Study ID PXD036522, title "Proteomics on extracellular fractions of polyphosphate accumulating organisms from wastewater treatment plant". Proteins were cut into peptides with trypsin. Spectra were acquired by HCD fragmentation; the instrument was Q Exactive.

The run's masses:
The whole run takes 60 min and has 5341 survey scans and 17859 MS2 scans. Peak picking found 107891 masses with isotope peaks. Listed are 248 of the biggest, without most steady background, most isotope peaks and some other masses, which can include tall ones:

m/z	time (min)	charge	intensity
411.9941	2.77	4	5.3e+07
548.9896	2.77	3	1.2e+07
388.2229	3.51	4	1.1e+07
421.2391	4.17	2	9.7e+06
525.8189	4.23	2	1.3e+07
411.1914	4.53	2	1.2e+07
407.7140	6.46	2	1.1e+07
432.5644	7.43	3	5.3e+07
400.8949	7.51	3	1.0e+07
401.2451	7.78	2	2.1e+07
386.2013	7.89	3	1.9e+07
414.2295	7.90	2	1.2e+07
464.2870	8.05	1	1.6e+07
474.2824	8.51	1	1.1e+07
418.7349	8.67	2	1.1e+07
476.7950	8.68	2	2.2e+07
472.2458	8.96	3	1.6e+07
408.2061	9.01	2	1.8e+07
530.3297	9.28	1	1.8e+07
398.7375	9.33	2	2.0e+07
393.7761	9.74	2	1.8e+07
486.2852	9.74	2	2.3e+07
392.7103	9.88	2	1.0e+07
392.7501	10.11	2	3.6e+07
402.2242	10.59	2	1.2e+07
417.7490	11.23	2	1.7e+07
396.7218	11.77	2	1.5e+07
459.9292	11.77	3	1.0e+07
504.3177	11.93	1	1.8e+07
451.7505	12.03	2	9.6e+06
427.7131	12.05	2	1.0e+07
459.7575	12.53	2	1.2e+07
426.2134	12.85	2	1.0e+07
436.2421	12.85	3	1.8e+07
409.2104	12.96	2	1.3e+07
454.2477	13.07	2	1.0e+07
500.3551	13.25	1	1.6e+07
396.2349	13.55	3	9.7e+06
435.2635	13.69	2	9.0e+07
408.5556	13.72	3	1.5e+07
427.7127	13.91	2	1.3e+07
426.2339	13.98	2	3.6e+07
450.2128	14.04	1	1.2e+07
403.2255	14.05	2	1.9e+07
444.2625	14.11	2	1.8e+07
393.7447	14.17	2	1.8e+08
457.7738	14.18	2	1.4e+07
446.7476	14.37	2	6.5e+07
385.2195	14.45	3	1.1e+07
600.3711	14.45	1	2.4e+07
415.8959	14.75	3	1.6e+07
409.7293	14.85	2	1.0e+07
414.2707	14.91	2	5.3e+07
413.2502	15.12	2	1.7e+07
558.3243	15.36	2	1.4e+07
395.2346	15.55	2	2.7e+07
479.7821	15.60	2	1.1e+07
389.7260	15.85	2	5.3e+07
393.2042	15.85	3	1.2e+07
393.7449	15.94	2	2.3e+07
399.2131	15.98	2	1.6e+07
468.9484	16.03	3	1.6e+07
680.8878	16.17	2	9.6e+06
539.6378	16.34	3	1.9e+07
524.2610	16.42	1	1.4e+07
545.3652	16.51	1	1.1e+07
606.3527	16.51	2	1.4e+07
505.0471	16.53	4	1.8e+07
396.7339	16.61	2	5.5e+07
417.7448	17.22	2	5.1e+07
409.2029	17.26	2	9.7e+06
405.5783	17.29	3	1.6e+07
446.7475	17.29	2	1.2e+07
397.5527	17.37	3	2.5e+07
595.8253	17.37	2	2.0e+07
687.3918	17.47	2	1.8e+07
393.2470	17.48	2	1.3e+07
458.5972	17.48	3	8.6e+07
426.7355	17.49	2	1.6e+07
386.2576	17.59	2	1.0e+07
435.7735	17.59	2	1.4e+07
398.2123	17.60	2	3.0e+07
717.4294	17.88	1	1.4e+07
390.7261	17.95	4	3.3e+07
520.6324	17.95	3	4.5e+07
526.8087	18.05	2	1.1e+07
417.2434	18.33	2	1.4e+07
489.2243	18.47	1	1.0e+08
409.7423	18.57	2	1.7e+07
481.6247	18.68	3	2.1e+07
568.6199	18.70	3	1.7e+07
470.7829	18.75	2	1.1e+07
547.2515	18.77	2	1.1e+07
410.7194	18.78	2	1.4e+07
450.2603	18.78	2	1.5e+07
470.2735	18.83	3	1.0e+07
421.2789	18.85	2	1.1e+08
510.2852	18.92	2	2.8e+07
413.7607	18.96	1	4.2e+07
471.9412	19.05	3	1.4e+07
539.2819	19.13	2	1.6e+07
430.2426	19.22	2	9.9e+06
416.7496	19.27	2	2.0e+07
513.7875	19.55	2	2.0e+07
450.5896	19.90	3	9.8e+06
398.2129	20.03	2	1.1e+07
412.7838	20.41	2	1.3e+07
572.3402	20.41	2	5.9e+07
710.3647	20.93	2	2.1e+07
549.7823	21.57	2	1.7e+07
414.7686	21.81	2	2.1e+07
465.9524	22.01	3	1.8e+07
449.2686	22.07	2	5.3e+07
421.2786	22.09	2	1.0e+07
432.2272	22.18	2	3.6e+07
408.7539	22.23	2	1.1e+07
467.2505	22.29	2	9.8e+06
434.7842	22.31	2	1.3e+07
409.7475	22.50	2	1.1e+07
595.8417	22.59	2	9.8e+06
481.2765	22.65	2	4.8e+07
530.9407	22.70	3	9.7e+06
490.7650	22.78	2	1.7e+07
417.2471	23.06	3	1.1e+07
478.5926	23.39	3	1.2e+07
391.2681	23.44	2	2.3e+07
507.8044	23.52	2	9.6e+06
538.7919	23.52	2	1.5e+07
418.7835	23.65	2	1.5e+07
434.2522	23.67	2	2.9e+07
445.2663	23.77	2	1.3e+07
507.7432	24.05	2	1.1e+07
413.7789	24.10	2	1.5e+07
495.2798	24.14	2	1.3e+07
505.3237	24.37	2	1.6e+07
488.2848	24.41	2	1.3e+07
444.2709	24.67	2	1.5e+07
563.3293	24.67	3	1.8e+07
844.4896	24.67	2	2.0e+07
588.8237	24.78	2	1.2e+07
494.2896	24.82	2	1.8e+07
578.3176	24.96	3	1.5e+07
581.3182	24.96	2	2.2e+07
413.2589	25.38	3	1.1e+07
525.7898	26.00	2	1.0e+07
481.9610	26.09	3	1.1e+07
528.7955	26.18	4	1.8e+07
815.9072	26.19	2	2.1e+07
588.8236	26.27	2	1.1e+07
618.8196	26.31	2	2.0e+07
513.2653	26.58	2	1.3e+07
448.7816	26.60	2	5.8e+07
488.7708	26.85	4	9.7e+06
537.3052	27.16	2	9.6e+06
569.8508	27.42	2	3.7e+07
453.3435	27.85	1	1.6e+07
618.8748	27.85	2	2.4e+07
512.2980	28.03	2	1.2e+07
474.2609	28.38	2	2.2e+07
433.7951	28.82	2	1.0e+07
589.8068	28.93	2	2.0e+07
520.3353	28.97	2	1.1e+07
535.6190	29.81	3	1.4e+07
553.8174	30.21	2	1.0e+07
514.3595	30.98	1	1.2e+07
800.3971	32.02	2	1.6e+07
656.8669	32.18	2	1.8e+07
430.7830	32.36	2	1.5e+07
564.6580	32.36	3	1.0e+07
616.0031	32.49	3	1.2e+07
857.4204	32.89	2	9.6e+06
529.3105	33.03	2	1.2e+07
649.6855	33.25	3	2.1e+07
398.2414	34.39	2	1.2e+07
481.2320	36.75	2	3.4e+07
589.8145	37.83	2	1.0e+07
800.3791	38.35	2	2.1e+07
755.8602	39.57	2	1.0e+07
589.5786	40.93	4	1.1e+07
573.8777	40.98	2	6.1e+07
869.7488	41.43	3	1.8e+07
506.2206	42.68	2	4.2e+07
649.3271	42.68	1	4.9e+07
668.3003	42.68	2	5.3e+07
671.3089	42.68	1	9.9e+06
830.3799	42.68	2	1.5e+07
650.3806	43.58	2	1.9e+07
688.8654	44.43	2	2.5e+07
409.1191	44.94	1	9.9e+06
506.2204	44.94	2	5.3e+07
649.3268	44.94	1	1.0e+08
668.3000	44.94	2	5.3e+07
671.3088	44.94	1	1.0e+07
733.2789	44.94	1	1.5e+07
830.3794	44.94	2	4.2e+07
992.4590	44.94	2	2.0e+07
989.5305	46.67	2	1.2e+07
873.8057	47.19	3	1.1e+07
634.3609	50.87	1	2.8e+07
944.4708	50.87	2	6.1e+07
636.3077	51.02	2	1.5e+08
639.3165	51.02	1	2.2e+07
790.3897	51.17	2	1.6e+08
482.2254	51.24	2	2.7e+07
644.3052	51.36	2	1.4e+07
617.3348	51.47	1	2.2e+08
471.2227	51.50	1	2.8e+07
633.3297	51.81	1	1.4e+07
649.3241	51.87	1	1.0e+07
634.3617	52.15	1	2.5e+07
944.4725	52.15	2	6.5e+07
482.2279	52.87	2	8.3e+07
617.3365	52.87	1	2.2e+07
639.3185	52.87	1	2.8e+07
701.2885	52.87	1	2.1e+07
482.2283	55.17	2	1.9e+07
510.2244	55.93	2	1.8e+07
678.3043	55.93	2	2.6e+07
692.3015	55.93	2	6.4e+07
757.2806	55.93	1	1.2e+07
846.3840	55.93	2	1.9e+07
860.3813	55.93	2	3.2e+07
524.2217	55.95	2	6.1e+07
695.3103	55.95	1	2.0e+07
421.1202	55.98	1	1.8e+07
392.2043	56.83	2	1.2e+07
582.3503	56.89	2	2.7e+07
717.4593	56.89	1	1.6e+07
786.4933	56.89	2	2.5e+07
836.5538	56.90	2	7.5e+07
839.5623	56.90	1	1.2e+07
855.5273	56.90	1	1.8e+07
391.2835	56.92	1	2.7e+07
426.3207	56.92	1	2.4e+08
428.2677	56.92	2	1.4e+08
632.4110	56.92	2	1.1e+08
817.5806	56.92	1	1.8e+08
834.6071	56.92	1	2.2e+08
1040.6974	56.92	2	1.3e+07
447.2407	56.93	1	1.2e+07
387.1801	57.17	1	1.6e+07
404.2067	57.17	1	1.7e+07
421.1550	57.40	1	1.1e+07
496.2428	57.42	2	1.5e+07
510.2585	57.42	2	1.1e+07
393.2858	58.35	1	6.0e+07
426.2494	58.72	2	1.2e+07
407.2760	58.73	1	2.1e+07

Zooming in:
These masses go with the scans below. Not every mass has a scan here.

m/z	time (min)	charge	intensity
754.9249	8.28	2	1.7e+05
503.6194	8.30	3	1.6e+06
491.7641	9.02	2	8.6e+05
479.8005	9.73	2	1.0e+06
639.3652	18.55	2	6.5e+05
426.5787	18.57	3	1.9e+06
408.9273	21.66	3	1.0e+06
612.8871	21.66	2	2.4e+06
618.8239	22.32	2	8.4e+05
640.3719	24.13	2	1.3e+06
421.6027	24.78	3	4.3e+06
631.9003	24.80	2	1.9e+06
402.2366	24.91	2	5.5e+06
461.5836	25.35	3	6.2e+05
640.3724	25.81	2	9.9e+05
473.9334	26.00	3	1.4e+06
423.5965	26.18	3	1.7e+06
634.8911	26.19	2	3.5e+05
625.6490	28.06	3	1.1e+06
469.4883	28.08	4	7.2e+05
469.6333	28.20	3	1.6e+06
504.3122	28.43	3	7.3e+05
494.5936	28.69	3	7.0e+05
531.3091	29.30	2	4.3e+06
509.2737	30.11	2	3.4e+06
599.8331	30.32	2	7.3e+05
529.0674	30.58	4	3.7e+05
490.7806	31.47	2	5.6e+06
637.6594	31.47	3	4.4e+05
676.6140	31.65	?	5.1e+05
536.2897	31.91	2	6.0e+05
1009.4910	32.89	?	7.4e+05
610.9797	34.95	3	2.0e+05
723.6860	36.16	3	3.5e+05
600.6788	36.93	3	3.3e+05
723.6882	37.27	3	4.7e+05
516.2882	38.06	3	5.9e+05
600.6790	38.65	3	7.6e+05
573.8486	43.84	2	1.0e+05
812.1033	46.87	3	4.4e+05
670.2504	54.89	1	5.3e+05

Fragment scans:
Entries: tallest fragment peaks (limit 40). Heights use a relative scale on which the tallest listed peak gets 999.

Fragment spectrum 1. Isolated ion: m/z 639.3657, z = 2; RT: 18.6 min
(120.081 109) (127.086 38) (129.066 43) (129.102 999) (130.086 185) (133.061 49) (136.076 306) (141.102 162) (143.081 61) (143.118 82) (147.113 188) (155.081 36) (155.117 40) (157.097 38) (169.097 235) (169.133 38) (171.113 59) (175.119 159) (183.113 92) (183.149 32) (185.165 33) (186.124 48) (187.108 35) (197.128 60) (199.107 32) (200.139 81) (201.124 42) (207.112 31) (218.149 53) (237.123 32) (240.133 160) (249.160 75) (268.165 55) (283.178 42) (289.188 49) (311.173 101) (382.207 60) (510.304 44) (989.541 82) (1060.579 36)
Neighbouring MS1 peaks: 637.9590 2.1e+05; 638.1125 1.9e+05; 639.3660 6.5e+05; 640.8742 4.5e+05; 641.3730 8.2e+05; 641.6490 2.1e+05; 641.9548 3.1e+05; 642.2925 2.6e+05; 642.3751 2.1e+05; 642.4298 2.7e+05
Top candidate: YLASRGLIDAAK
Match confidence: 90%
Next best: none close
Fragment ions: {"y1+": 147.11, "y2+": 218.15, "y3+": 289.19, "b9+": 989.54, "b10+": 1060.58, "y1-H2O+": 129.10, "y1-NH3+": 130.09, "y2-H2O+": 200.14, "y2-NH3+": 201.12, "a2+": 249.16, "imm Y": 136.08}

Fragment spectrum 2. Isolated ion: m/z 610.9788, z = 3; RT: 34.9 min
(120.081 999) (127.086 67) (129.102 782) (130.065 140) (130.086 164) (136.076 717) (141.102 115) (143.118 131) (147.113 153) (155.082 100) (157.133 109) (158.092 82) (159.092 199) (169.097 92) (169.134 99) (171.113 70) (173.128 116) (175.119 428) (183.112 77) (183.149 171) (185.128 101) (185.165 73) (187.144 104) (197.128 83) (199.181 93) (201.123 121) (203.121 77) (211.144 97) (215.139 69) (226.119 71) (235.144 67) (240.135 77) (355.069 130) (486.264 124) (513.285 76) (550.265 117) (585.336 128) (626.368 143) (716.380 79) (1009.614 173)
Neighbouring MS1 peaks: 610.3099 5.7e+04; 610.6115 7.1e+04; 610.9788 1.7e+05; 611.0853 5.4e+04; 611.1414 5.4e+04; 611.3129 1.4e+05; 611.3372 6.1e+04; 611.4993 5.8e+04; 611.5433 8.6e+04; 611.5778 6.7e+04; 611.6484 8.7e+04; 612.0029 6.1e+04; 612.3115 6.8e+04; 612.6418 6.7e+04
Top candidate: YVLHLPAAGEMVLM[+15.9949]DR
Match confidence: 50%
Next best: YVLHLPAAGEM[+15.9949]VLMDR (5%)
Fragment ions, assuming the first: {"y1+": 175.12, "y4+": 550.27, "b4+": 513.29, "b5+": 626.37, "y1-NH3+": 158.09, "y4-CH4SO+": 486.26, "y5-CH4SO+": 585.34, "y6-CH4SO+": 716.38, "a2+": 235.14, "internal PAA": 240.14, "imm Y": 136.08}

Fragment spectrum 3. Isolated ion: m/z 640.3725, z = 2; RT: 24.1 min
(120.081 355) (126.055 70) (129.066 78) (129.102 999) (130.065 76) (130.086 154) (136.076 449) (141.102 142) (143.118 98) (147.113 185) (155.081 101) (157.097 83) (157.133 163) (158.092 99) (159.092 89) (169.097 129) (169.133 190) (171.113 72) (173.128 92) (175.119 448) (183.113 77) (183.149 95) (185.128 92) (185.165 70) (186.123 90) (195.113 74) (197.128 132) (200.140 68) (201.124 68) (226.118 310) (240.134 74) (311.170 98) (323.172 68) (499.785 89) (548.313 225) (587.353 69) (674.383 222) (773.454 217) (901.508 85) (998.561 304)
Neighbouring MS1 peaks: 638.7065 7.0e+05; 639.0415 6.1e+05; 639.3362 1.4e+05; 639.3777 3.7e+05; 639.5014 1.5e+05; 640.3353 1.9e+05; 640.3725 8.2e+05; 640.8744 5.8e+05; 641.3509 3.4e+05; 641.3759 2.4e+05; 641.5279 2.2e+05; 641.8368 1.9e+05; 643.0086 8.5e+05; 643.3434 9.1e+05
Top candidate: IAPPQVSAEVLR
Match confidence: 99%
Next best: none close
Fragment ions: {"y1+": 175.12, "y5+": 587.35, "y6+": 674.38, "y7+": 773.45, "y8+": 901.51, "y9+": 998.56, "y9++": 499.79, "y10++": 548.31, "b2+": 185.13, "y1-NH3+": 158.09, "a2+": 157.13, "internal PPQ": 323.17}

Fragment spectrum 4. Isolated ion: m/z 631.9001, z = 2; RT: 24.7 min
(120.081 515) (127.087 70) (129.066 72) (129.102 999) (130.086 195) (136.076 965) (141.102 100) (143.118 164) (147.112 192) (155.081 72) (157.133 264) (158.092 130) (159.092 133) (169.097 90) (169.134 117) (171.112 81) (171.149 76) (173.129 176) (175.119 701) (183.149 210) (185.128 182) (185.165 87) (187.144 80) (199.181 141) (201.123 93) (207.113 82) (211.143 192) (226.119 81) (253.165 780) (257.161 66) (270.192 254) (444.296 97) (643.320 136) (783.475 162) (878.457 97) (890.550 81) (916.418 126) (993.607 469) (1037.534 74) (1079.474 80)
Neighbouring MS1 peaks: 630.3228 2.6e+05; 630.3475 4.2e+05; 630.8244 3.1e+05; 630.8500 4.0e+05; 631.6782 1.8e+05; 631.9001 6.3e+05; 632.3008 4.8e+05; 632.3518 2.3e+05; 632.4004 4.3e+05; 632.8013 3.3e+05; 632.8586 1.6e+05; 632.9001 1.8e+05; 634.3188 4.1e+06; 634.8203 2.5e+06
Top candidate: LRPLPIEAVVR
Match confidence: 99%
Next best: none close
Fragment ions: {"y1+": 175.12, "y4+": 444.30, "y7+": 783.48, "y9+": 993.61, "b2+": 270.19, "b8+": 890.55, "y1-NH3+": 158.09, "y2-NH3+": 257.16, "b2-NH3+": 253.17}

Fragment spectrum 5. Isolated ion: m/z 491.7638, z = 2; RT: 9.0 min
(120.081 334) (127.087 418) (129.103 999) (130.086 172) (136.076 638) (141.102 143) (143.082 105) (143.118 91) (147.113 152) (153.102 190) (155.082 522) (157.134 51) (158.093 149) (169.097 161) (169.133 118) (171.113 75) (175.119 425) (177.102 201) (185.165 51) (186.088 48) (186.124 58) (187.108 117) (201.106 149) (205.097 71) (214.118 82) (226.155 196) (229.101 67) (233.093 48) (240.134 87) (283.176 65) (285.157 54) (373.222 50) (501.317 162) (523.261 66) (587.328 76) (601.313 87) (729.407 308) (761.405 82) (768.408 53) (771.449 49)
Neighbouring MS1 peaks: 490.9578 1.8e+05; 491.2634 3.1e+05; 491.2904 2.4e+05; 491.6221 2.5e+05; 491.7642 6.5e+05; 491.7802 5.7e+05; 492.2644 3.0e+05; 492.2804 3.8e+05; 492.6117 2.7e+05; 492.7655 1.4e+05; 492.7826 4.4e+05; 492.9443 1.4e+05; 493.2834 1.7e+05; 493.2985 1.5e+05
Top candidate: GFVRNYAR
Match confidence: 90%
Next best: none close
Fragment ions: {"y1+": 175.12, "y4+": 523.26, "b2+": 205.10, "y1-NH3+": 158.09, "y6-NH3+": 761.41, "a2+": 177.10, "imm F": 120.08, "imm Y": 136.08}

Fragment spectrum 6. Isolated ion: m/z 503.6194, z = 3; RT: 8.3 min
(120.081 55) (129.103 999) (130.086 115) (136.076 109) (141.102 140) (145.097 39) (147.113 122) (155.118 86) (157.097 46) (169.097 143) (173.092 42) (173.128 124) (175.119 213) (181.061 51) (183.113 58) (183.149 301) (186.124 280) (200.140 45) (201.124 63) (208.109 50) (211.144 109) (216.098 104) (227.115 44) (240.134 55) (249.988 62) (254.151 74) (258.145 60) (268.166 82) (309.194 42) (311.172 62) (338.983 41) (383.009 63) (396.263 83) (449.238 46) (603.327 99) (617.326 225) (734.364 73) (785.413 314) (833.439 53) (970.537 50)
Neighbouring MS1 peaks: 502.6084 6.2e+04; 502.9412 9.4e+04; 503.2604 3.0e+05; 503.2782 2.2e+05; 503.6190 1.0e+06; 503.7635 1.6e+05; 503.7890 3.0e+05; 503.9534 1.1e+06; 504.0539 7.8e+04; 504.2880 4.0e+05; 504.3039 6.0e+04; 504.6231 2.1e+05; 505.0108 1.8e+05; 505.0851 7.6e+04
Top candidate: ISQPLGKPAPASSQK
Match confidence: 90%
Next best: none close
Fragment ions: {"y1+": 147.11, "y4+": 449.24, "y6+": 617.33, "y8+": 785.41, "y10+": 970.54, "b2+": 201.12, "y1-H2O+": 129.10, "y1-NH3+": 130.09, "y2-NH3+": 258.15, "y3-NH3++": 173.09, "b2-H2O+": 183.11, "b3-H2O+": 311.17, "a2+": 173.13, "internal APA": 240.13, "internal PLG": 268.17, "internal PLGK": 396.26}

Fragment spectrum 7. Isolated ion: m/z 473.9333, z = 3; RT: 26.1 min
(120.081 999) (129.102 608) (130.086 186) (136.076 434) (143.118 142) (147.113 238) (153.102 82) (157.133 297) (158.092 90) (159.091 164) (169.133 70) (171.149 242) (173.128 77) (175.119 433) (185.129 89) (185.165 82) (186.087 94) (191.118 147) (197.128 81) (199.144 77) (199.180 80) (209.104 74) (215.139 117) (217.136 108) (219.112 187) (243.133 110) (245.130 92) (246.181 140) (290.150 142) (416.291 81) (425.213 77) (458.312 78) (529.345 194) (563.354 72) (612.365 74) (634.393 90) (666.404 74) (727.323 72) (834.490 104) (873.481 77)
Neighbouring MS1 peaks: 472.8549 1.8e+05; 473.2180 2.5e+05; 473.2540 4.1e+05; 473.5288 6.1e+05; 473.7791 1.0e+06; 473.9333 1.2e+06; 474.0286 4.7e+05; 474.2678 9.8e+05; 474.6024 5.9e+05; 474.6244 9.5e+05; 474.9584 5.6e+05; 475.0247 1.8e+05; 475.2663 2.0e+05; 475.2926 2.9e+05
Top candidate: LKGQMPMAFAVVK
Match confidence: 99%
Next best: none close
Fragment ions: {"y1+": 147.11, "y2+": 246.18, "y3++": 173.13, "y4+": 416.29, "y5+": 563.35, "y6+": 634.39, "y1-H2O+": 129.10, "y1-NH3+": 130.09, "internal AFA": 290.15, "imm F": 120.08}

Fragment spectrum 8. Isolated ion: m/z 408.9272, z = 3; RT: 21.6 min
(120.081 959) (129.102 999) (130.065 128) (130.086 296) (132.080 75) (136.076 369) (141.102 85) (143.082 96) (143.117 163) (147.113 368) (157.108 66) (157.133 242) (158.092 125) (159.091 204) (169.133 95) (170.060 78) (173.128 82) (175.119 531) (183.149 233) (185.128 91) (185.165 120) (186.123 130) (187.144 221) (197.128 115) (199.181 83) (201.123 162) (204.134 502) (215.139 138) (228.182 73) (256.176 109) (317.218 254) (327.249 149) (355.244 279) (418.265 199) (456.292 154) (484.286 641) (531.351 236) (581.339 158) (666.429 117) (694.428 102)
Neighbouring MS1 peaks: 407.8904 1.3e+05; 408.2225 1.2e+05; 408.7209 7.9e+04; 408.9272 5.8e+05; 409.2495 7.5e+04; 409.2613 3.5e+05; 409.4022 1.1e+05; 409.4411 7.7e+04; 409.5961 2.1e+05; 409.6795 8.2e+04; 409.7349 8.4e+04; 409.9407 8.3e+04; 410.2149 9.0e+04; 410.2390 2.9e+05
Top candidate: RVVEPIITLGK
Match confidence: 99%
Next best: none close
Fragment ions: {"y1+": 147.11, "y2+": 204.13, "y3+": 317.22, "y4+": 418.27, "y5+": 531.35, "b2+": 256.18, "b3+": 355.24, "b4+": 484.29, "b5+": 581.34, "b6+": 694.43, "y1-H2O+": 129.10, "y1-NH3+": 130.09, "y2-H2O+": 186.12, "y4-NH3++": 201.12, "b2-NH3++": 120.08, "a2+": 228.18, "a3+": 327.25, "a4+": 456.29, "a6+": 666.43, "internal IT-CO": 187.14, "internal IT-H2O": 197.13, "internal IT": 215.14}

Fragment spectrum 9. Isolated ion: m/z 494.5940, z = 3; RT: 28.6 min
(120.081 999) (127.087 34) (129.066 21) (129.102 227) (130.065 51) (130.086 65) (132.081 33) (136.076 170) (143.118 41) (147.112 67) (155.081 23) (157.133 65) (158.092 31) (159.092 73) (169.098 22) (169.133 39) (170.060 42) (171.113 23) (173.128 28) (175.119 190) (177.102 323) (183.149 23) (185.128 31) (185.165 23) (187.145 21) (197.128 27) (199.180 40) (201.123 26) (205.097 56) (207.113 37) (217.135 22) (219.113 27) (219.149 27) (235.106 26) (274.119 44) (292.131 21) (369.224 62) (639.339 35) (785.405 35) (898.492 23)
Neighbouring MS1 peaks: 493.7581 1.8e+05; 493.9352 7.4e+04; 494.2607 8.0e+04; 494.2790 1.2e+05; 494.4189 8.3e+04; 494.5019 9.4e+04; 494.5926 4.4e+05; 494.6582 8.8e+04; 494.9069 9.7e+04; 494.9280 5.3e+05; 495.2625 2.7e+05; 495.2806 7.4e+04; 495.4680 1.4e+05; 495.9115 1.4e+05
Top candidate: GFGSFALNYRPPR
Match confidence: 90%
Next best: none close
Fragment ions: {"y1+": 175.12, "y3+": 369.22, "y11++": 639.34, "b2+": 205.10, "y1-NH3+": 158.09, "y6-NH3+": 785.41, "y7-NH3+": 898.49, "a2+": 177.10, "internal AL-CO": 157.13, "internal AL": 185.13, "internal SF-CO": 207.11, "internal FA": 219.11, "internal SF": 235.11, "internal FGS-H2O": 274.12, "internal FGS": 292.13, "imm F": 120.08, "imm Y": 136.08}

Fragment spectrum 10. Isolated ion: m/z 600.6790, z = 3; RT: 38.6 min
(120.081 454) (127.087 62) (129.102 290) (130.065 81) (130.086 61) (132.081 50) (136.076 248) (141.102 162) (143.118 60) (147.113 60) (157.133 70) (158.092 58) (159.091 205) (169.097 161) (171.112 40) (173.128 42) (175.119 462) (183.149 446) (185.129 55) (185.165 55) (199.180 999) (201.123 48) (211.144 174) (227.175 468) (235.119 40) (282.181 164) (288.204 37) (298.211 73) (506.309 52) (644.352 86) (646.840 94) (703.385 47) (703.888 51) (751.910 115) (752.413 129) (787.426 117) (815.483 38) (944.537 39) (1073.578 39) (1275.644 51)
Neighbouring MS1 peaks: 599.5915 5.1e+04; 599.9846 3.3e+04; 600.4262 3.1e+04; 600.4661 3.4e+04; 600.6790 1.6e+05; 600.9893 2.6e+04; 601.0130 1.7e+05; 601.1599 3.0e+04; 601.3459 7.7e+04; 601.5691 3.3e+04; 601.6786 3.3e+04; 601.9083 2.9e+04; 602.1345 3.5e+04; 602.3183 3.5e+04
Top candidate: LIAPIAMEEGLRFAIR
Match confidence: 90%
Next best: none close
Fragment ions: {"y1+": 175.12, "y2+": 288.20, "y4+": 506.31, "y11++": 646.84, "y12++": 703.39, "y13++": 751.91, "y14++": 787.43, "b2+": 227.18, "b3+": 298.21, "y1-NH3+": 158.09, "y7-NH3+": 815.48, "y8-NH3+": 944.54, "y9-NH3+": 1073.58, "y11-NH3+": 1275.64, "a2+": 199.18, "internal AP-CO": 141.10, "internal GL-CO": 143.12, "internal IA-CO": 157.13, "internal AP": 169.10, "internal GL": 171.11, "internal PI-CO": 183.15, "internal IA": 185.13, "internal PI": 211.14, "internal IAP": 282.18, "imm F": 120.08, "y12++ iso1": 703.89, "y13++ iso1": 752.41}

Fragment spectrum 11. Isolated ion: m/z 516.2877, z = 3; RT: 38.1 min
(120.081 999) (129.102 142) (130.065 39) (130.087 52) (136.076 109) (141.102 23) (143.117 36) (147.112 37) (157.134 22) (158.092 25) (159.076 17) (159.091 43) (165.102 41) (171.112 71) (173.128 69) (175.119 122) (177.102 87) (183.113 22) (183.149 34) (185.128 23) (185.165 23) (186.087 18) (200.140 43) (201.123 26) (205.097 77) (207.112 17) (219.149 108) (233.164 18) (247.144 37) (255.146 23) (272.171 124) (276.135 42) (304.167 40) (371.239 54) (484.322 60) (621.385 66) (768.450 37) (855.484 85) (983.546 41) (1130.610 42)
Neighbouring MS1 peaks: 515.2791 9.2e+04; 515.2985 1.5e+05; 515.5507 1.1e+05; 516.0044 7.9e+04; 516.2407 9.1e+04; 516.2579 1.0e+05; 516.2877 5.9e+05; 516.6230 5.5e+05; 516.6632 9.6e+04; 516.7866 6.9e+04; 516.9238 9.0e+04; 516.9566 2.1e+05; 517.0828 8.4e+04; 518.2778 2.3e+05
Top candidate: IGFVFQSFHLVPR
Match confidence: 99%
Next best: none close
Fragment ions: {"y1+": 175.12, "y2+": 272.17, "y3+": 371.24, "y4+": 484.32, "y5+": 621.39, "y6+": 768.45, "y7+": 855.48, "y8+": 983.55, "y9+": 1130.61, "b2+": 171.11, "y1-NH3+": 158.09, "y2-NH3+": 255.15, "a2+": 143.12, "internal GF-CO": 177.10, "internal GF": 205.10, "internal FV-CO": 219.15, "internal FV": 247.14, "internal FQ": 276.14, "internal GFV": 304.17, "imm F": 120.08}

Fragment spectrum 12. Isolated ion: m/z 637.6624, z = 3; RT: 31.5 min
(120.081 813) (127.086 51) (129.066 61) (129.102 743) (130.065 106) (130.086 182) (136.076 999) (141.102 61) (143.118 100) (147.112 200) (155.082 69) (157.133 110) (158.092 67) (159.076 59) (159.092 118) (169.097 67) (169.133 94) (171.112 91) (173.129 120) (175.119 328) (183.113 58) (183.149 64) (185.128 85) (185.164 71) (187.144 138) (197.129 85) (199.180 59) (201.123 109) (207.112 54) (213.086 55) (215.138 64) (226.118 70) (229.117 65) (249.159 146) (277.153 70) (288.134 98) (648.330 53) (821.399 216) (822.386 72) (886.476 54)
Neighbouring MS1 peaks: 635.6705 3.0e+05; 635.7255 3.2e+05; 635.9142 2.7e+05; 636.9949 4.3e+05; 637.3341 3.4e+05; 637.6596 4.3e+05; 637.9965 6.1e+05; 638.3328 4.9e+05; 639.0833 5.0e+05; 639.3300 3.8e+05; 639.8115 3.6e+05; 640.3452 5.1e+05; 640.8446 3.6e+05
Top candidate: GGKLEYVETLGGGMMAAVK
Match confidence: 60%
Next best: none close
Fragment ions: {"y1+": 147.11, "y9+": 821.40, "b6+": 648.33, "y1-H2O+": 129.10, "y1-NH3+": 130.09, "b3-NH3+": 226.12, "imm Y": 136.08}

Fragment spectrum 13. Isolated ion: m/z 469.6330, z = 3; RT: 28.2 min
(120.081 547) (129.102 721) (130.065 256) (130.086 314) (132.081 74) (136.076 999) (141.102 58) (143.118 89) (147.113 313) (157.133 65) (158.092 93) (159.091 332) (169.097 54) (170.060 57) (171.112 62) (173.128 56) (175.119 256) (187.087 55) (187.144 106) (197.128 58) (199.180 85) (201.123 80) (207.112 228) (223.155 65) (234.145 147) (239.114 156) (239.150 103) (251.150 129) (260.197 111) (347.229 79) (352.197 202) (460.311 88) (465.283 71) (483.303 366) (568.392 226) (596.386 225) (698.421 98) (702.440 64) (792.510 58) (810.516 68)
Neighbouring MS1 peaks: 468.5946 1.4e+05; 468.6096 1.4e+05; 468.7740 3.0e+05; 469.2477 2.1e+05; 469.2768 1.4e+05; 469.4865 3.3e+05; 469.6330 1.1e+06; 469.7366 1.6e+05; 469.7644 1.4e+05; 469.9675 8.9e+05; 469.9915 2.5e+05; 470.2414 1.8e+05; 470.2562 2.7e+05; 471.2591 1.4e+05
Top candidate: VRLNIITHLLSK
Match confidence: 99%
Next best: none close
Fragment ions: {"y1+": 147.11, "y2+": 234.15, "y3+": 347.23, "y4+": 460.31, "y6+": 698.42, "b4+": 483.30, "b5+": 596.39, "b7+": 810.52, "y1-H2O+": 129.10, "y1-NH3+": 130.09, "b2-NH3+": 239.15, "b2-NH3++": 120.08, "b7-H2O+": 792.51, "b8-H2O++": 465.28, "a5+": 568.39, "internal ITH": 352.20}

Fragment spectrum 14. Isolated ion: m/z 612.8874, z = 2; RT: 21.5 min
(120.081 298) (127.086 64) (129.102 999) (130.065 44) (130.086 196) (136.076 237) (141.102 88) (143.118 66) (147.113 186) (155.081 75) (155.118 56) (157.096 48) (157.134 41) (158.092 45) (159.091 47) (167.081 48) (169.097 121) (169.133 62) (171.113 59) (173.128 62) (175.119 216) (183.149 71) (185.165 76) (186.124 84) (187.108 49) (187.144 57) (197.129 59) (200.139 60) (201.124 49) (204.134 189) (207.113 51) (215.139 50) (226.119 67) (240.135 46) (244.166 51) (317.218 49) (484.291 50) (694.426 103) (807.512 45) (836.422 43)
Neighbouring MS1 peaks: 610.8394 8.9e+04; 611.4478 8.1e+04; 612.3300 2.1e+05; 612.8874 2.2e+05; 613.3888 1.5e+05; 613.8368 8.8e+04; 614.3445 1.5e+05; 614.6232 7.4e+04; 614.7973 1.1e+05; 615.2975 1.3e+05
The same neutral mass as scan 8, at another charge and at about the same time. Shared peaks include that scan's b4+, b6+, y1+, y2+ and y3+.
Top candidate: RVVEPIITLGK
Match confidence: 99%
Next best: none close
Fragment ions: {"y1+": 147.11, "y2+": 204.13, "y3+": 317.22, "b4+": 484.29, "b6+": 694.43, "b7+": 807.51, "y1-H2O+": 129.10, "y1-NH3+": 130.09, "y2-H2O+": 186.12, "y2-NH3+": 187.11}

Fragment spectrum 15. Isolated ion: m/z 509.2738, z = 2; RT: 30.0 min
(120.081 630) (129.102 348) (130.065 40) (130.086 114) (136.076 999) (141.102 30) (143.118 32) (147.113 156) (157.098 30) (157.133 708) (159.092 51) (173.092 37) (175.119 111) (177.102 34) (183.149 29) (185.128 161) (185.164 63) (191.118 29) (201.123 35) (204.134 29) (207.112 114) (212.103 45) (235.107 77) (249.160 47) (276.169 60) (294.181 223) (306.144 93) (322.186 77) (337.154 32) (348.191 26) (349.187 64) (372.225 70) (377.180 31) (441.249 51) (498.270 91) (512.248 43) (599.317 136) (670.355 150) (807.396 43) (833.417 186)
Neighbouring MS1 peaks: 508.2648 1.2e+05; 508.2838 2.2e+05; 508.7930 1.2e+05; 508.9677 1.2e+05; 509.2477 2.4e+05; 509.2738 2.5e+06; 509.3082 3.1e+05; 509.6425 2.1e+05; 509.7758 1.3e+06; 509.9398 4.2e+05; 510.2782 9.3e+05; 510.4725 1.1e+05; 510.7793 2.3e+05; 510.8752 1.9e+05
Top candidate: ALYATGFFK
Match confidence: 99%
Next best: none close
Fragment ions: {"y1+": 147.11, "y2+": 294.18, "y3+": 441.25, "y4+": 498.27, "y5+": 599.32, "y6+": 670.36, "y7+": 833.42, "b2+": 185.13, "b3+": 348.19, "y1-H2O+": 129.10, "y1-NH3+": 130.09, "y2-H2O+": 276.17, "a2+": 157.13, "internal AT": 173.09, "internal YA-CO": 207.11, "internal YA": 235.11, "internal TGF": 306.14, "internal ATGF": 377.18, "imm F": 120.08, "imm Y": 136.08}

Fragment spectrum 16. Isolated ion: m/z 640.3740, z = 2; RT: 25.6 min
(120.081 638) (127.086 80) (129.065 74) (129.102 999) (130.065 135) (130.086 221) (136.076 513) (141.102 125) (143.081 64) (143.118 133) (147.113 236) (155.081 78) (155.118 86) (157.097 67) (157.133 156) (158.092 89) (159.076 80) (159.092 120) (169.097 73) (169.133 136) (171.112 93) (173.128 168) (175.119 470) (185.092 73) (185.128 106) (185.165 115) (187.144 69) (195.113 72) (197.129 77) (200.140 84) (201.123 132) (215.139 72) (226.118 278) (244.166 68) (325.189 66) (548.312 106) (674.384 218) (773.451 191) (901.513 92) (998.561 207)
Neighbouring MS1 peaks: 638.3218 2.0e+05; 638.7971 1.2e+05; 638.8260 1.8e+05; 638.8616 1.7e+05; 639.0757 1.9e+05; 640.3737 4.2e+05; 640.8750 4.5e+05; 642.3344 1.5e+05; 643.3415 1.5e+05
Same precursor as scan 3, but 2 min later. Recurring here: scan 3's b2+, y1+, y6+, y7+, y8+, y9+ and y10++.
Top candidate: IAPPQVSAEVLR
Match confidence: 99%
Next best: none close
Fragment ions: {"y1+": 175.12, "y6+": 674.38, "y7+": 773.45, "y8+": 901.51, "y9+": 998.56, "y10++": 548.31, "b2+": 185.13, "y1-NH3+": 158.09, "a2+": 157.13, "internal PQV": 325.19}

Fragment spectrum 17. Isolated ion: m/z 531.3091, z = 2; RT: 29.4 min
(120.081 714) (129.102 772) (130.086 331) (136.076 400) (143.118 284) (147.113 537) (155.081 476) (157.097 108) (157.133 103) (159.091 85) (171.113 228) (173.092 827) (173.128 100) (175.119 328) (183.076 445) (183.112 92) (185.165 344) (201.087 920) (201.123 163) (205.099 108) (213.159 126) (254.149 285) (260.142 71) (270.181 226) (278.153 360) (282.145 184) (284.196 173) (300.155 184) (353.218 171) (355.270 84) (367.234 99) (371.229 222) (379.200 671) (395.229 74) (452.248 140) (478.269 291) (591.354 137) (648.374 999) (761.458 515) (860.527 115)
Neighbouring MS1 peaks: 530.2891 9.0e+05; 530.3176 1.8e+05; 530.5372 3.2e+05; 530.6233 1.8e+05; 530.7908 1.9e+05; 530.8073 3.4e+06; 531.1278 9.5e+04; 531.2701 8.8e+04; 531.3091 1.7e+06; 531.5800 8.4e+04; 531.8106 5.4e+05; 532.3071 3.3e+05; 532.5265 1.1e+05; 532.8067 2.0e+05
Top candidate: EAVLGLVTMK via the M+1 peak
Match confidence: 99%
Next best: none close
Fragment ions: {"y1+": 147.11, "y2+": 278.15, "y3+": 379.20, "y4+": 478.27, "y5+": 591.35, "y6+": 648.37, "y7+": 761.46, "y8+": 860.53, "b2+": 201.09, "b3+": 300.16, "y1-H2O+": 129.10, "y1-NH3+": 130.09, "y2-H2O+": 260.14, "b2-H2O+": 183.08, "b3-H2O+": 282.15, "b4-H2O+": 395.23, "b5-H2O+": 452.25, "a2+": 173.09, "internal AV-CO": 143.12, "internal AV": 171.11, "internal VT-CO": 173.13, "internal VT-H2O": 183.11, "internal VL-CO": 185.17, "internal VT": 201.12, "internal VL": 213.16, "internal VLG": 270.18, "internal AVL": 284.20, "internal GLVT": 371.23}

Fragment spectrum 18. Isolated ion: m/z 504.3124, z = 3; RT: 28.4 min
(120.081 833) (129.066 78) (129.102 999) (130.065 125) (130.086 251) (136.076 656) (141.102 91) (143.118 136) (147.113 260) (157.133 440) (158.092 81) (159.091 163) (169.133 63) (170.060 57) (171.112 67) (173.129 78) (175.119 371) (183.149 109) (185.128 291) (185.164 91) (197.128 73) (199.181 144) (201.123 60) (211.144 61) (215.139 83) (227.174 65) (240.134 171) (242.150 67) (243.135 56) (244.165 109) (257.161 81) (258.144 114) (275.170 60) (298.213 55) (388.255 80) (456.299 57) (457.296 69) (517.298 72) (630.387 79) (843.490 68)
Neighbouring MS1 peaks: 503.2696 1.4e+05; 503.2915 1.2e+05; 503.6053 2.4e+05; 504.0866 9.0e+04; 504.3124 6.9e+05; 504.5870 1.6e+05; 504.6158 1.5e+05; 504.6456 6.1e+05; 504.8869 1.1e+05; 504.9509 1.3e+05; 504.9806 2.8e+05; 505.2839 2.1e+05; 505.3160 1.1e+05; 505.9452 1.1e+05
Top candidate: LALLEKNVIELQK
Match confidence: 99%
Next best: none close
Fragment ions: {"y1+": 147.11, "y2+": 275.17, "y3+": 388.26, "y4+": 517.30, "y5+": 630.39, "y7+": 843.49, "b2+": 185.13, "b3+": 298.21, "y1-H2O+": 129.10, "y1-NH3+": 130.09, "y2-H2O+": 257.16, "y2-NH3+": 258.14, "a2+": 157.13}

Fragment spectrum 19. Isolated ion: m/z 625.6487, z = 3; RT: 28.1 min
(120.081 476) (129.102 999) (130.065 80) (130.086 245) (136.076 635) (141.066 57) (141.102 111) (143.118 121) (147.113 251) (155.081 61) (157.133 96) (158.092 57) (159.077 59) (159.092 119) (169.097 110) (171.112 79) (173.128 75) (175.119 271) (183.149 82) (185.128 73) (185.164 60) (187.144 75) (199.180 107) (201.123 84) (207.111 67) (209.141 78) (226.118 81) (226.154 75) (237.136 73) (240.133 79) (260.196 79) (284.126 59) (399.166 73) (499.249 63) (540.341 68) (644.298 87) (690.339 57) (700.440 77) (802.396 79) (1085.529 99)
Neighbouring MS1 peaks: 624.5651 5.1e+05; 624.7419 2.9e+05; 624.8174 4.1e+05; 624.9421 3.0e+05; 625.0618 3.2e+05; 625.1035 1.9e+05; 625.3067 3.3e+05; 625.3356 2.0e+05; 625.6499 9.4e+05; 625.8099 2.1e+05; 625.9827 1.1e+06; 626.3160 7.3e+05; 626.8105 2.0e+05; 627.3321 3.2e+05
Top candidate: KPADSKYPWDYYTIK
Match confidence: 90%
Next best: none close
Fragment ions: {"y1+": 147.11, "y2+": 260.20, "y6+": 802.40, "y8+": 1085.53, "b2+": 226.15, "b5+": 499.25, "y1-H2O+": 129.10, "y1-NH3+": 130.09, "internal PAD": 284.13, "internal PWD": 399.17, "imm Y": 136.08, "imm W": 159.09}

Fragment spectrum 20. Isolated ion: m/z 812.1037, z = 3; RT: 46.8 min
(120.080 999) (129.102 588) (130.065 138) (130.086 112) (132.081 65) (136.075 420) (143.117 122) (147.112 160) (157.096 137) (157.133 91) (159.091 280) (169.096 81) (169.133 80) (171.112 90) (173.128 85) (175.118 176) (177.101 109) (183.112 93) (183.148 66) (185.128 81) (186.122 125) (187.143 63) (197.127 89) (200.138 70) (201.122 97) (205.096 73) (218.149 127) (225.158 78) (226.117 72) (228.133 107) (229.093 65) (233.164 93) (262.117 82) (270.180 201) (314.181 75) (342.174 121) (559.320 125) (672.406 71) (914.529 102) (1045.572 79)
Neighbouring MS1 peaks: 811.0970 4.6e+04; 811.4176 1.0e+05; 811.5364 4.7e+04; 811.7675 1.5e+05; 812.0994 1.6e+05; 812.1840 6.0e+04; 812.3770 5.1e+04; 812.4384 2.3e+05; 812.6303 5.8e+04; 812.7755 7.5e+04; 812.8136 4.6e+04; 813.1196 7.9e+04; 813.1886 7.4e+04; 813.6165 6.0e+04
Top candidate: VGLFGGAGVGKTVNMMELINNIAK via the M+1 peak
Match confidence: 80%
Next best: VGLFGGAGVGKTVN[+0.9840]MMELINNIAK (10%)
Fragment ions, assuming the first: {"y1+": 147.11, "y2+": 218.15, "y5+": 559.32, "y6+": 672.41, "y8+": 914.53, "y9+": 1045.57, "b2+": 157.10, "b3+": 270.18, "y1-NH3+": 130.09, "y2-H2O+": 200.14, "y2-NH3+": 201.12, "a2+": 129.10, "internal GL-CO": 143.12, "internal IA-CO": 157.13, "internal GL": 171.11, "internal FG-CO": 177.10, "internal IA": 185.13, "internal GK": 186.12, "internal FG": 205.10, "internal IN": 228.13, "internal NN": 229.09, "internal FGG": 262.12, "internal INN": 342.17, "imm F": 120.08}

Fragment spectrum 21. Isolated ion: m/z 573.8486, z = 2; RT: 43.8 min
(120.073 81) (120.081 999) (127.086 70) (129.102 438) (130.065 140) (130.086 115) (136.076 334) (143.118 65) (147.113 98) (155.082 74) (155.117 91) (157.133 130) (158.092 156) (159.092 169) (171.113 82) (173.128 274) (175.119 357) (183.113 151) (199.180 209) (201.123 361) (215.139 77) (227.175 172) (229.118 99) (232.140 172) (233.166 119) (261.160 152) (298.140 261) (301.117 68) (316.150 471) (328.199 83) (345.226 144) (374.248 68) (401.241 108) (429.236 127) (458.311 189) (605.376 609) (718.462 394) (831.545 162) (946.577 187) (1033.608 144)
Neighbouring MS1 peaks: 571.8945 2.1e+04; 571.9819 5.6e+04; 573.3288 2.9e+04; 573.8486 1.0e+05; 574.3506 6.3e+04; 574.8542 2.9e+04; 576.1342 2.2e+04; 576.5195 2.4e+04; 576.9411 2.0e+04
Top candidate: LSDLLFILGR
Match confidence: 99%
Next best: none close
Fragment ions: {"y1+": 175.12, "y2+": 232.14, "y3+": 345.23, "y4+": 458.31, "y5+": 605.38, "y6+": 718.46, "y7+": 831.55, "y8+": 946.58, "y9+": 1033.61, "b2+": 201.12, "b3+": 316.15, "b4+": 429.24, "y1-NH3+": 158.09, "y3-NH3+": 328.20, "b2-H2O+": 183.11, "b3-H2O+": 298.14, "a2+": 173.13, "a4+": 401.24, "internal LG-CO": 143.12, "internal LG": 171.11, "internal LL-CO": 199.18, "internal LL": 227.18, "internal DL": 229.12, "internal LF-CO": 233.17, "internal LF": 261.16, "imm F": 120.08}

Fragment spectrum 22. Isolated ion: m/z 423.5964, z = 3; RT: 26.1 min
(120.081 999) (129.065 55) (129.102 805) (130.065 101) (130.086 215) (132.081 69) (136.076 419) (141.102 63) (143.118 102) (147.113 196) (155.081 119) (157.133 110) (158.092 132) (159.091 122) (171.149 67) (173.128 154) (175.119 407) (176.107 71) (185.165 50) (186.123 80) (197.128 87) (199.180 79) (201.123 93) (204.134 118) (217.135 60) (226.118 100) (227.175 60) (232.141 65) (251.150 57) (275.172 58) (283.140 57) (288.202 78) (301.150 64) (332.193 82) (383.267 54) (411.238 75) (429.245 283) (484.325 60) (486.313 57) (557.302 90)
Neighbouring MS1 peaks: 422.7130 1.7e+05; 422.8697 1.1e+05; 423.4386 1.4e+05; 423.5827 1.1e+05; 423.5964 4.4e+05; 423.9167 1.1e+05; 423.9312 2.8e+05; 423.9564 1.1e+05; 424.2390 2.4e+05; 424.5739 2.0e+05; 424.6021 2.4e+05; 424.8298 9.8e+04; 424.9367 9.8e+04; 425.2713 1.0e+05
Top candidate: MKLILLGAPGAGK
Match confidence: 99%
Next best: none close
Fragment ions: {"y1+": 147.11, "y2+": 204.13, "y3+": 275.17, "y4+": 332.19, "y5+": 429.25, "y7+": 557.30, "b4+": 486.31, "y1-H2O+": 129.10, "y1-NH3+": 130.09, "y2-H2O+": 186.12}

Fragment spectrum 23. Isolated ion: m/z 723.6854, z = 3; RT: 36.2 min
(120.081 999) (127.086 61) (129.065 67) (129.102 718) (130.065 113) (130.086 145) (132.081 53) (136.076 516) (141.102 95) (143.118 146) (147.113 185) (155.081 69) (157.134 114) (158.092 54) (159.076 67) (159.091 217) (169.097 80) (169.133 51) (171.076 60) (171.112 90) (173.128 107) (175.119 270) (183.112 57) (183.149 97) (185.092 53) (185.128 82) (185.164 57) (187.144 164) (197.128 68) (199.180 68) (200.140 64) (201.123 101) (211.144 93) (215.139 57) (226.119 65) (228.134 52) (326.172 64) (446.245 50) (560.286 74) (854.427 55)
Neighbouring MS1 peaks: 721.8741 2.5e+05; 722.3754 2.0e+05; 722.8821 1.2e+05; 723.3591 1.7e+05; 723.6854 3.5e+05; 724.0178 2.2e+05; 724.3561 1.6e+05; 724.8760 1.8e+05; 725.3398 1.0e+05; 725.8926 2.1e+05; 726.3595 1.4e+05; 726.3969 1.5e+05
Top candidate: STKPDLIFFGGMDAQGGPMAK via the M+1 peak
Match confidence: 45%
Next best: STKPDLIFFGGMDAQ[+0.9840]GGPMAK (15%)
Fragment ions, assuming the first: {"y1+": 147.11, "y4+": 446.25, "y6+": 560.29, "y1-H2O+": 129.10, "y1-NH3+": 130.09, "y2-H2O+": 200.14, "y2-NH3+": 201.12, "b2-H2O+": 171.08, "internal PDL": 326.17, "imm F": 120.08}

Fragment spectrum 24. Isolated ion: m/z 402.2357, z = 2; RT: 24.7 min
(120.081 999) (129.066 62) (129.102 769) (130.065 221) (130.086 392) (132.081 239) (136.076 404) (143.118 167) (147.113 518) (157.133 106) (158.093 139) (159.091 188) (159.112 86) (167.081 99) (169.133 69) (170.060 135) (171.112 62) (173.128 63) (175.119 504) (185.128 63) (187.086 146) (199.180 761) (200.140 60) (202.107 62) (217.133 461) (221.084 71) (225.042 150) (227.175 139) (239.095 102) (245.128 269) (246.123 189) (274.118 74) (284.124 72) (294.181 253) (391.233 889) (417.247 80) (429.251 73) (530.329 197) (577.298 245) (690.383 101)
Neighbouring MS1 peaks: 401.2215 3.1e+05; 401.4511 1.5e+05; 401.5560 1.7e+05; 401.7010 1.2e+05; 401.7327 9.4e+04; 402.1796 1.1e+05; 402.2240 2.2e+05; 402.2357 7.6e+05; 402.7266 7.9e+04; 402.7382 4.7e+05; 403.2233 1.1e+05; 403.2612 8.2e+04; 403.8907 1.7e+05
Top candidate: LLADPFK
Match confidence: 98%
Next best: none close
Fragment ions: {"y1+": 147.11, "y2+": 294.18, "y3+": 391.23, "y5+": 577.30, "y6+": 690.38, "b2+": 227.18, "y1-H2O+": 129.10, "y1-NH3+": 130.09, "a2+": 199.18, "internal LA-CO": 157.13, "internal LA": 185.13, "internal PF-CO": 217.13, "internal PF": 245.13, "internal ADP": 284.12, "imm F": 120.08}

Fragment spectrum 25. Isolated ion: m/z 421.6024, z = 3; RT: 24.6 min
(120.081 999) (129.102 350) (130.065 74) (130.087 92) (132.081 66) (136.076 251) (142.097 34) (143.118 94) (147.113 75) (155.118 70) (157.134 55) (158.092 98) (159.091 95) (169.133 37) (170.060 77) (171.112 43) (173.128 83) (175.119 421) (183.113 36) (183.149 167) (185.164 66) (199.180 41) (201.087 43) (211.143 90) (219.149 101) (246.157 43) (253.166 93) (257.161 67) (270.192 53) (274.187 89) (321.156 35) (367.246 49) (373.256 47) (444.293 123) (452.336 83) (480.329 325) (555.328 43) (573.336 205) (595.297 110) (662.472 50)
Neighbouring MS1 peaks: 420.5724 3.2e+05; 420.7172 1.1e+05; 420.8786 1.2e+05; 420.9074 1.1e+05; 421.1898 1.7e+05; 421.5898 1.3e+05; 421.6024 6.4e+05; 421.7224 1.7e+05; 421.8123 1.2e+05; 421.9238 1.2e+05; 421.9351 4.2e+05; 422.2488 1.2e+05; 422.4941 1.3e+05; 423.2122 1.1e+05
The same neutral mass as scan 4, at another charge and at about the same time. The peaks in common include that scan's b2+, y1+ and y4+.
Top candidate: LRPLPIEAVVR
Match confidence: 99%
Next best: none close
Fragment ions: {"y1+": 175.12, "y2+": 274.19, "y3+": 373.26, "y4+": 444.29, "y5+": 573.34, "b2+": 270.19, "b3+": 367.25, "b4+": 480.33, "y1-NH3+": 158.09, "y2-NH3+": 257.16, "y5-H2O+": 555.33, "b2-NH3+": 253.17, "a4+": 452.34}

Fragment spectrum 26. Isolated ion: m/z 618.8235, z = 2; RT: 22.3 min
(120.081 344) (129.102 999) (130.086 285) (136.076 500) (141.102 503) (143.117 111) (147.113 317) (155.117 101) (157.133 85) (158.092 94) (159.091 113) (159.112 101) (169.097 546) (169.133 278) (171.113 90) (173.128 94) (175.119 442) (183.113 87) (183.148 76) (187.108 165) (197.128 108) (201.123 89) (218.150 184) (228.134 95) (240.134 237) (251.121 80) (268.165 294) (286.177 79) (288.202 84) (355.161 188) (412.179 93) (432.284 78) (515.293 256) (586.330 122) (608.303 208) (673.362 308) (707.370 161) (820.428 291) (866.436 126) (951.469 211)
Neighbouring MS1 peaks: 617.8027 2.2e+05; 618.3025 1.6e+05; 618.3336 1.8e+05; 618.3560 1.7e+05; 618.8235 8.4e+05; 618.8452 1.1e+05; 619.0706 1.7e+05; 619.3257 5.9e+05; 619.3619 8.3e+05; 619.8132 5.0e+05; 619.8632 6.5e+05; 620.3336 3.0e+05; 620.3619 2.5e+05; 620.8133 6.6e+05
Top candidate: VSVMFSAPTAAR
Match confidence: 99%
Next best: none close
Fragment ions: {"y1+": 175.12, "y5+": 515.29, "y6+": 586.33, "y7+": 673.36, "y8+": 820.43, "y9+": 951.47, "b2+": 187.11, "b3+": 286.18, "y1-NH3+": 158.09, "b2-H2O+": 169.10, "b3-H2O+": 268.17, "a2+": 159.11, "imm F": 120.08}

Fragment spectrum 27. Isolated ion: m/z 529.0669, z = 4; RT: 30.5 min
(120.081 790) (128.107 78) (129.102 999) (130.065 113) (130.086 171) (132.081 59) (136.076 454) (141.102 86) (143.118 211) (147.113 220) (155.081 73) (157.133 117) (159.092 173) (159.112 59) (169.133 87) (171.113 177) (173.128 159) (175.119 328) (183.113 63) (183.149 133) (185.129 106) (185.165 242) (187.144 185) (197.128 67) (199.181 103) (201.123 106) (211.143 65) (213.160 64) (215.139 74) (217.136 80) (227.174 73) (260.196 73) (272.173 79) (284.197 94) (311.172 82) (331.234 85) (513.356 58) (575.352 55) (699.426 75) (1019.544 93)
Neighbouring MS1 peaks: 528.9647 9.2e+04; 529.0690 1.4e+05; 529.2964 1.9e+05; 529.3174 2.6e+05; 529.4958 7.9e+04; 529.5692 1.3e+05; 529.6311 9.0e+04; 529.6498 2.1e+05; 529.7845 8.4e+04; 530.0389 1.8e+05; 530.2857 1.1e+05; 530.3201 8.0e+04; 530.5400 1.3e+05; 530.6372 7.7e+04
Top candidate: LVYKPVNMKPLSVEAIALK
Match confidence: 60%
Next best: none close
Fragment ions: {"y1+": 147.11, "y2+": 260.20, "y3+": 331.23, "b2+": 213.16, "y1-H2O+": 129.10, "y1-NH3+": 130.09, "a2+": 185.17, "internal PVN": 311.17, "imm Y": 136.08}

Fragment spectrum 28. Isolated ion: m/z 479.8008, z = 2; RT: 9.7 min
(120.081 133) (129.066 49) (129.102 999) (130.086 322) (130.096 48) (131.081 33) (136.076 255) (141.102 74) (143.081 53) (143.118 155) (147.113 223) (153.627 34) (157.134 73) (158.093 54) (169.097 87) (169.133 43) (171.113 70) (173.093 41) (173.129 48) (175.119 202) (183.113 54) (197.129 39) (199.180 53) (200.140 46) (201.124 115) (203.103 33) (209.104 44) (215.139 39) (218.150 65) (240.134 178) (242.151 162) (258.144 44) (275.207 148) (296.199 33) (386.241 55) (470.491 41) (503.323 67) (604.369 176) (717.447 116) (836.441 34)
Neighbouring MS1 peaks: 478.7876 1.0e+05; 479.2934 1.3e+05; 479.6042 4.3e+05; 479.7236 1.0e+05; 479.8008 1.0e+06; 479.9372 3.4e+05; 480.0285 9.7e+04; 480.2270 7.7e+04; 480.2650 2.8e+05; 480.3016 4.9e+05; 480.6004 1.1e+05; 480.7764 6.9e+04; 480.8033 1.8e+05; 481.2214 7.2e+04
Top candidate: AGLLTVEKK
Match confidence: 99%
Next best: none close
Fragment ions: {"y1+": 147.11, "y2+": 275.21, "y4+": 503.32, "y5+": 604.37, "y6+": 717.45, "b2+": 129.07, "b3+": 242.15, "y1-H2O+": 129.10, "y1-NH3+": 130.09, "y3-H2O+": 386.24}

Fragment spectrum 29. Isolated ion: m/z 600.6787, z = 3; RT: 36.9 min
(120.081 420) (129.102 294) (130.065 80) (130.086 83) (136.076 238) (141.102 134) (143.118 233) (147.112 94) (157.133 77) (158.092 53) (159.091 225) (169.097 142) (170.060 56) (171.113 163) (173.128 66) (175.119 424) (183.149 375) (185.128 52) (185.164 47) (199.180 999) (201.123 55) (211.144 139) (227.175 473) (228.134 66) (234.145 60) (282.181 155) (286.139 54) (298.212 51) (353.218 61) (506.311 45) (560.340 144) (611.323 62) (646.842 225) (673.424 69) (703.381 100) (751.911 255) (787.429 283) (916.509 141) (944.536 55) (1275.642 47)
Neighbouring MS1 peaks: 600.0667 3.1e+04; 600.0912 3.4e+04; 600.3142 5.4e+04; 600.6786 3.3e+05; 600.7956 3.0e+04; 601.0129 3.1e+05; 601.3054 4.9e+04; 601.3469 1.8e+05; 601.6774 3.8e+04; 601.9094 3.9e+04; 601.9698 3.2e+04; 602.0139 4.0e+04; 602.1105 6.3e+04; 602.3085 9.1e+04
Same precursor as scan 10, but 2 min earlier. The peaks in common include that scan's b2+, b3+, y1+, y4+, y11++, y12++, y13++ and y14++.
Top candidate: LIAPIAMEEGLRFAIR
Match confidence: 90%
Next best: none close
Fragment ions: {"y1+": 175.12, "y4+": 506.31, "y10++": 611.32, "y11++": 646.84, "y12++": 703.38, "y13++": 751.91, "y14++": 787.43, "b2+": 227.18, "b3+": 298.21, "y1-NH3+": 158.09, "y8-NH3+": 944.54, "y11-NH3+": 1275.64, "a2+": 199.18, "internal AP-CO": 141.10, "internal GL-CO": 143.12, "internal IA-CO": 157.13, "internal AP": 169.10, "internal GL": 171.11, "internal PI-CO": 183.15, "internal IA": 185.13, "internal PI": 211.14, "internal IAP": 282.18, "internal APIA": 353.22, "imm F": 120.08}

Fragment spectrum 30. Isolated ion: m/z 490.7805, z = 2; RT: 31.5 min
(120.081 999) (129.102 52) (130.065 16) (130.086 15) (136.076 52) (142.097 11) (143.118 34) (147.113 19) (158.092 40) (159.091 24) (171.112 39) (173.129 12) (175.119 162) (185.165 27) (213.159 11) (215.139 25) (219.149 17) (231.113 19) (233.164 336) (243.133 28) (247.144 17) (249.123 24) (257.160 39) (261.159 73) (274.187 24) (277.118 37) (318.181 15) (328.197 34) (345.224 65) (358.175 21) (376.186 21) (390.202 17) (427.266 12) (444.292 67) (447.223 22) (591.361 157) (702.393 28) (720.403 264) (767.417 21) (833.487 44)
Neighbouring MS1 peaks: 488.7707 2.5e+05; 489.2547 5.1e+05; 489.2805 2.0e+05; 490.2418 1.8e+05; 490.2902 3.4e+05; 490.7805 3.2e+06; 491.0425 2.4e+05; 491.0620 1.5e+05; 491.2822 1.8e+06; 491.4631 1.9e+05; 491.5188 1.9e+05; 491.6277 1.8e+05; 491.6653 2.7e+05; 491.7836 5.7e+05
Top candidate: FLEFVAVR
Match confidence: 99%
Next best: none close
Fragment ions: {"y1+": 175.12, "y2+": 274.19, "y3+": 345.22, "y4+": 444.29, "y5+": 591.36, "y6+": 720.40, "y7+": 833.49, "b2+": 261.16, "b3+": 390.20, "y1-NH3+": 158.09, "y2-NH3+": 257.16, "y3-NH3+": 328.20, "y4-NH3+": 427.27, "y6-H2O+": 702.39, "a2+": 233.16, "internal VA-CO": 143.12, "internal VA": 171.11, "internal LE-CO": 215.14, "internal FV-CO": 219.15, "internal LE": 243.13, "internal FV": 247.14, "internal EF-CO": 249.12, "internal EF": 277.12, "internal FVA": 318.18, "internal EFV-H2O": 358.18, "internal EFV": 376.19, "internal EFVA": 447.22, "imm F": 120.08}

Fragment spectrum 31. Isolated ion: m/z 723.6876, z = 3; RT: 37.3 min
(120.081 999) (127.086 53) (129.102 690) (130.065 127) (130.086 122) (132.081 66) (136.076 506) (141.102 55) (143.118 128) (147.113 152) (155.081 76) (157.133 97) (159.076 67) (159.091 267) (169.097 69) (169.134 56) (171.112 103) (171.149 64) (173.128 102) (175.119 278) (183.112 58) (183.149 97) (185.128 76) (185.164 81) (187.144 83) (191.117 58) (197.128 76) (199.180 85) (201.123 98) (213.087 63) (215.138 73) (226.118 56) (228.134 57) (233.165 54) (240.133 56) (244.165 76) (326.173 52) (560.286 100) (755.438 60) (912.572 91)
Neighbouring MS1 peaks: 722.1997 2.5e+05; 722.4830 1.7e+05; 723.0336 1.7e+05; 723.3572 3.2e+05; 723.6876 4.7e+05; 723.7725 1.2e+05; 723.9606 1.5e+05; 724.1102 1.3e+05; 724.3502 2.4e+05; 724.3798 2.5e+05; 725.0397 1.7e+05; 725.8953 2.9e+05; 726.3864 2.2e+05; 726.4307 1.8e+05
Top candidate: STKPDLIFFGGMDAQGGPMAK via the M+1 peak
Match confidence: 60%
Next best: none close
Fragment ions: {"y1+": 147.11, "y6+": 560.29, "b7+": 755.44, "y1-H2O+": 129.10, "y1-NH3+": 130.09, "y2-NH3+": 201.12, "internal PDL": 326.17, "imm F": 120.08}

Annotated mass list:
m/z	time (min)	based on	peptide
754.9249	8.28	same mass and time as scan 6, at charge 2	ISQPLGKPAPASSQK
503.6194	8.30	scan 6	ISQPLGKPAPASSQK
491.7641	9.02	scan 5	GFVRNYAR
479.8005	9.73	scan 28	AGLLTVEKK
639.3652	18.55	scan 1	YLASRGLIDAAK
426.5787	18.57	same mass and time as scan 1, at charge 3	YLASRGLIDAAK
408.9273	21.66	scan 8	RVVEPIITLGK
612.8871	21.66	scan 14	RVVEPIITLGK
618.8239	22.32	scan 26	VSVMFSAPTAAR
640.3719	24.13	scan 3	IAPPQVSAEVLR
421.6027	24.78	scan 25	LRPLPIEAVVR
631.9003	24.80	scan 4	LRPLPIEAVVR
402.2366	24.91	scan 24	LLADPFK
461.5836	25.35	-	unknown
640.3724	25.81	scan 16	IAPPQVSAEVLR
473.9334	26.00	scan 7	LKGQMPMAFAVVK
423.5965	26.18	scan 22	MKLILLGAPGAGK
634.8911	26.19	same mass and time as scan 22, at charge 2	MKLILLGAPGAGK
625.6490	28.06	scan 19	KPADSKYPWDYYTIK
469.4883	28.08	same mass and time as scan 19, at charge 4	KPADSKYPWDYYTIK
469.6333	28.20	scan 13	VRLNIITHLLSK
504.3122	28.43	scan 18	LALLEKNVIELQK
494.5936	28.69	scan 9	GFGSFALNYRPPR
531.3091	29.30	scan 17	EAVLGLVTMK via the M+1 peak
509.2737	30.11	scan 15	ALYATGFFK
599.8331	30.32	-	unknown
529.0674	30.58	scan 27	LVYKPVNMKPLSVEAIALK (uncertain)
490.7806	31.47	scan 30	FLEFVAVR
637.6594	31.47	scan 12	GGKLEYVETLGGGMMAAVK (uncertain)
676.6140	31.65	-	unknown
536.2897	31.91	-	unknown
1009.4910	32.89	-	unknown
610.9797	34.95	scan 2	YVLHLPAAGEMVLM[+15.9949]DR (uncertain)
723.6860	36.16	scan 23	STKPDLIFFGGMDAQGGPMAK via the M+1 peak (only a guess)
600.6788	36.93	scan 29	LIAPIAMEEGLRFAIR
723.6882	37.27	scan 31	STKPDLIFFGGMDAQGGPMAK via the M+1 peak (uncertain)
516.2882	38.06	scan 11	IGFVFQSFHLVPR
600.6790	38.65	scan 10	LIAPIAMEEGLRFAIR
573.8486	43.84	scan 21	LSDLLFILGR
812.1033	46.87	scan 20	VGLFGGAGVGKTVNMMELINNIAK via the M+1 peak (uncertain)
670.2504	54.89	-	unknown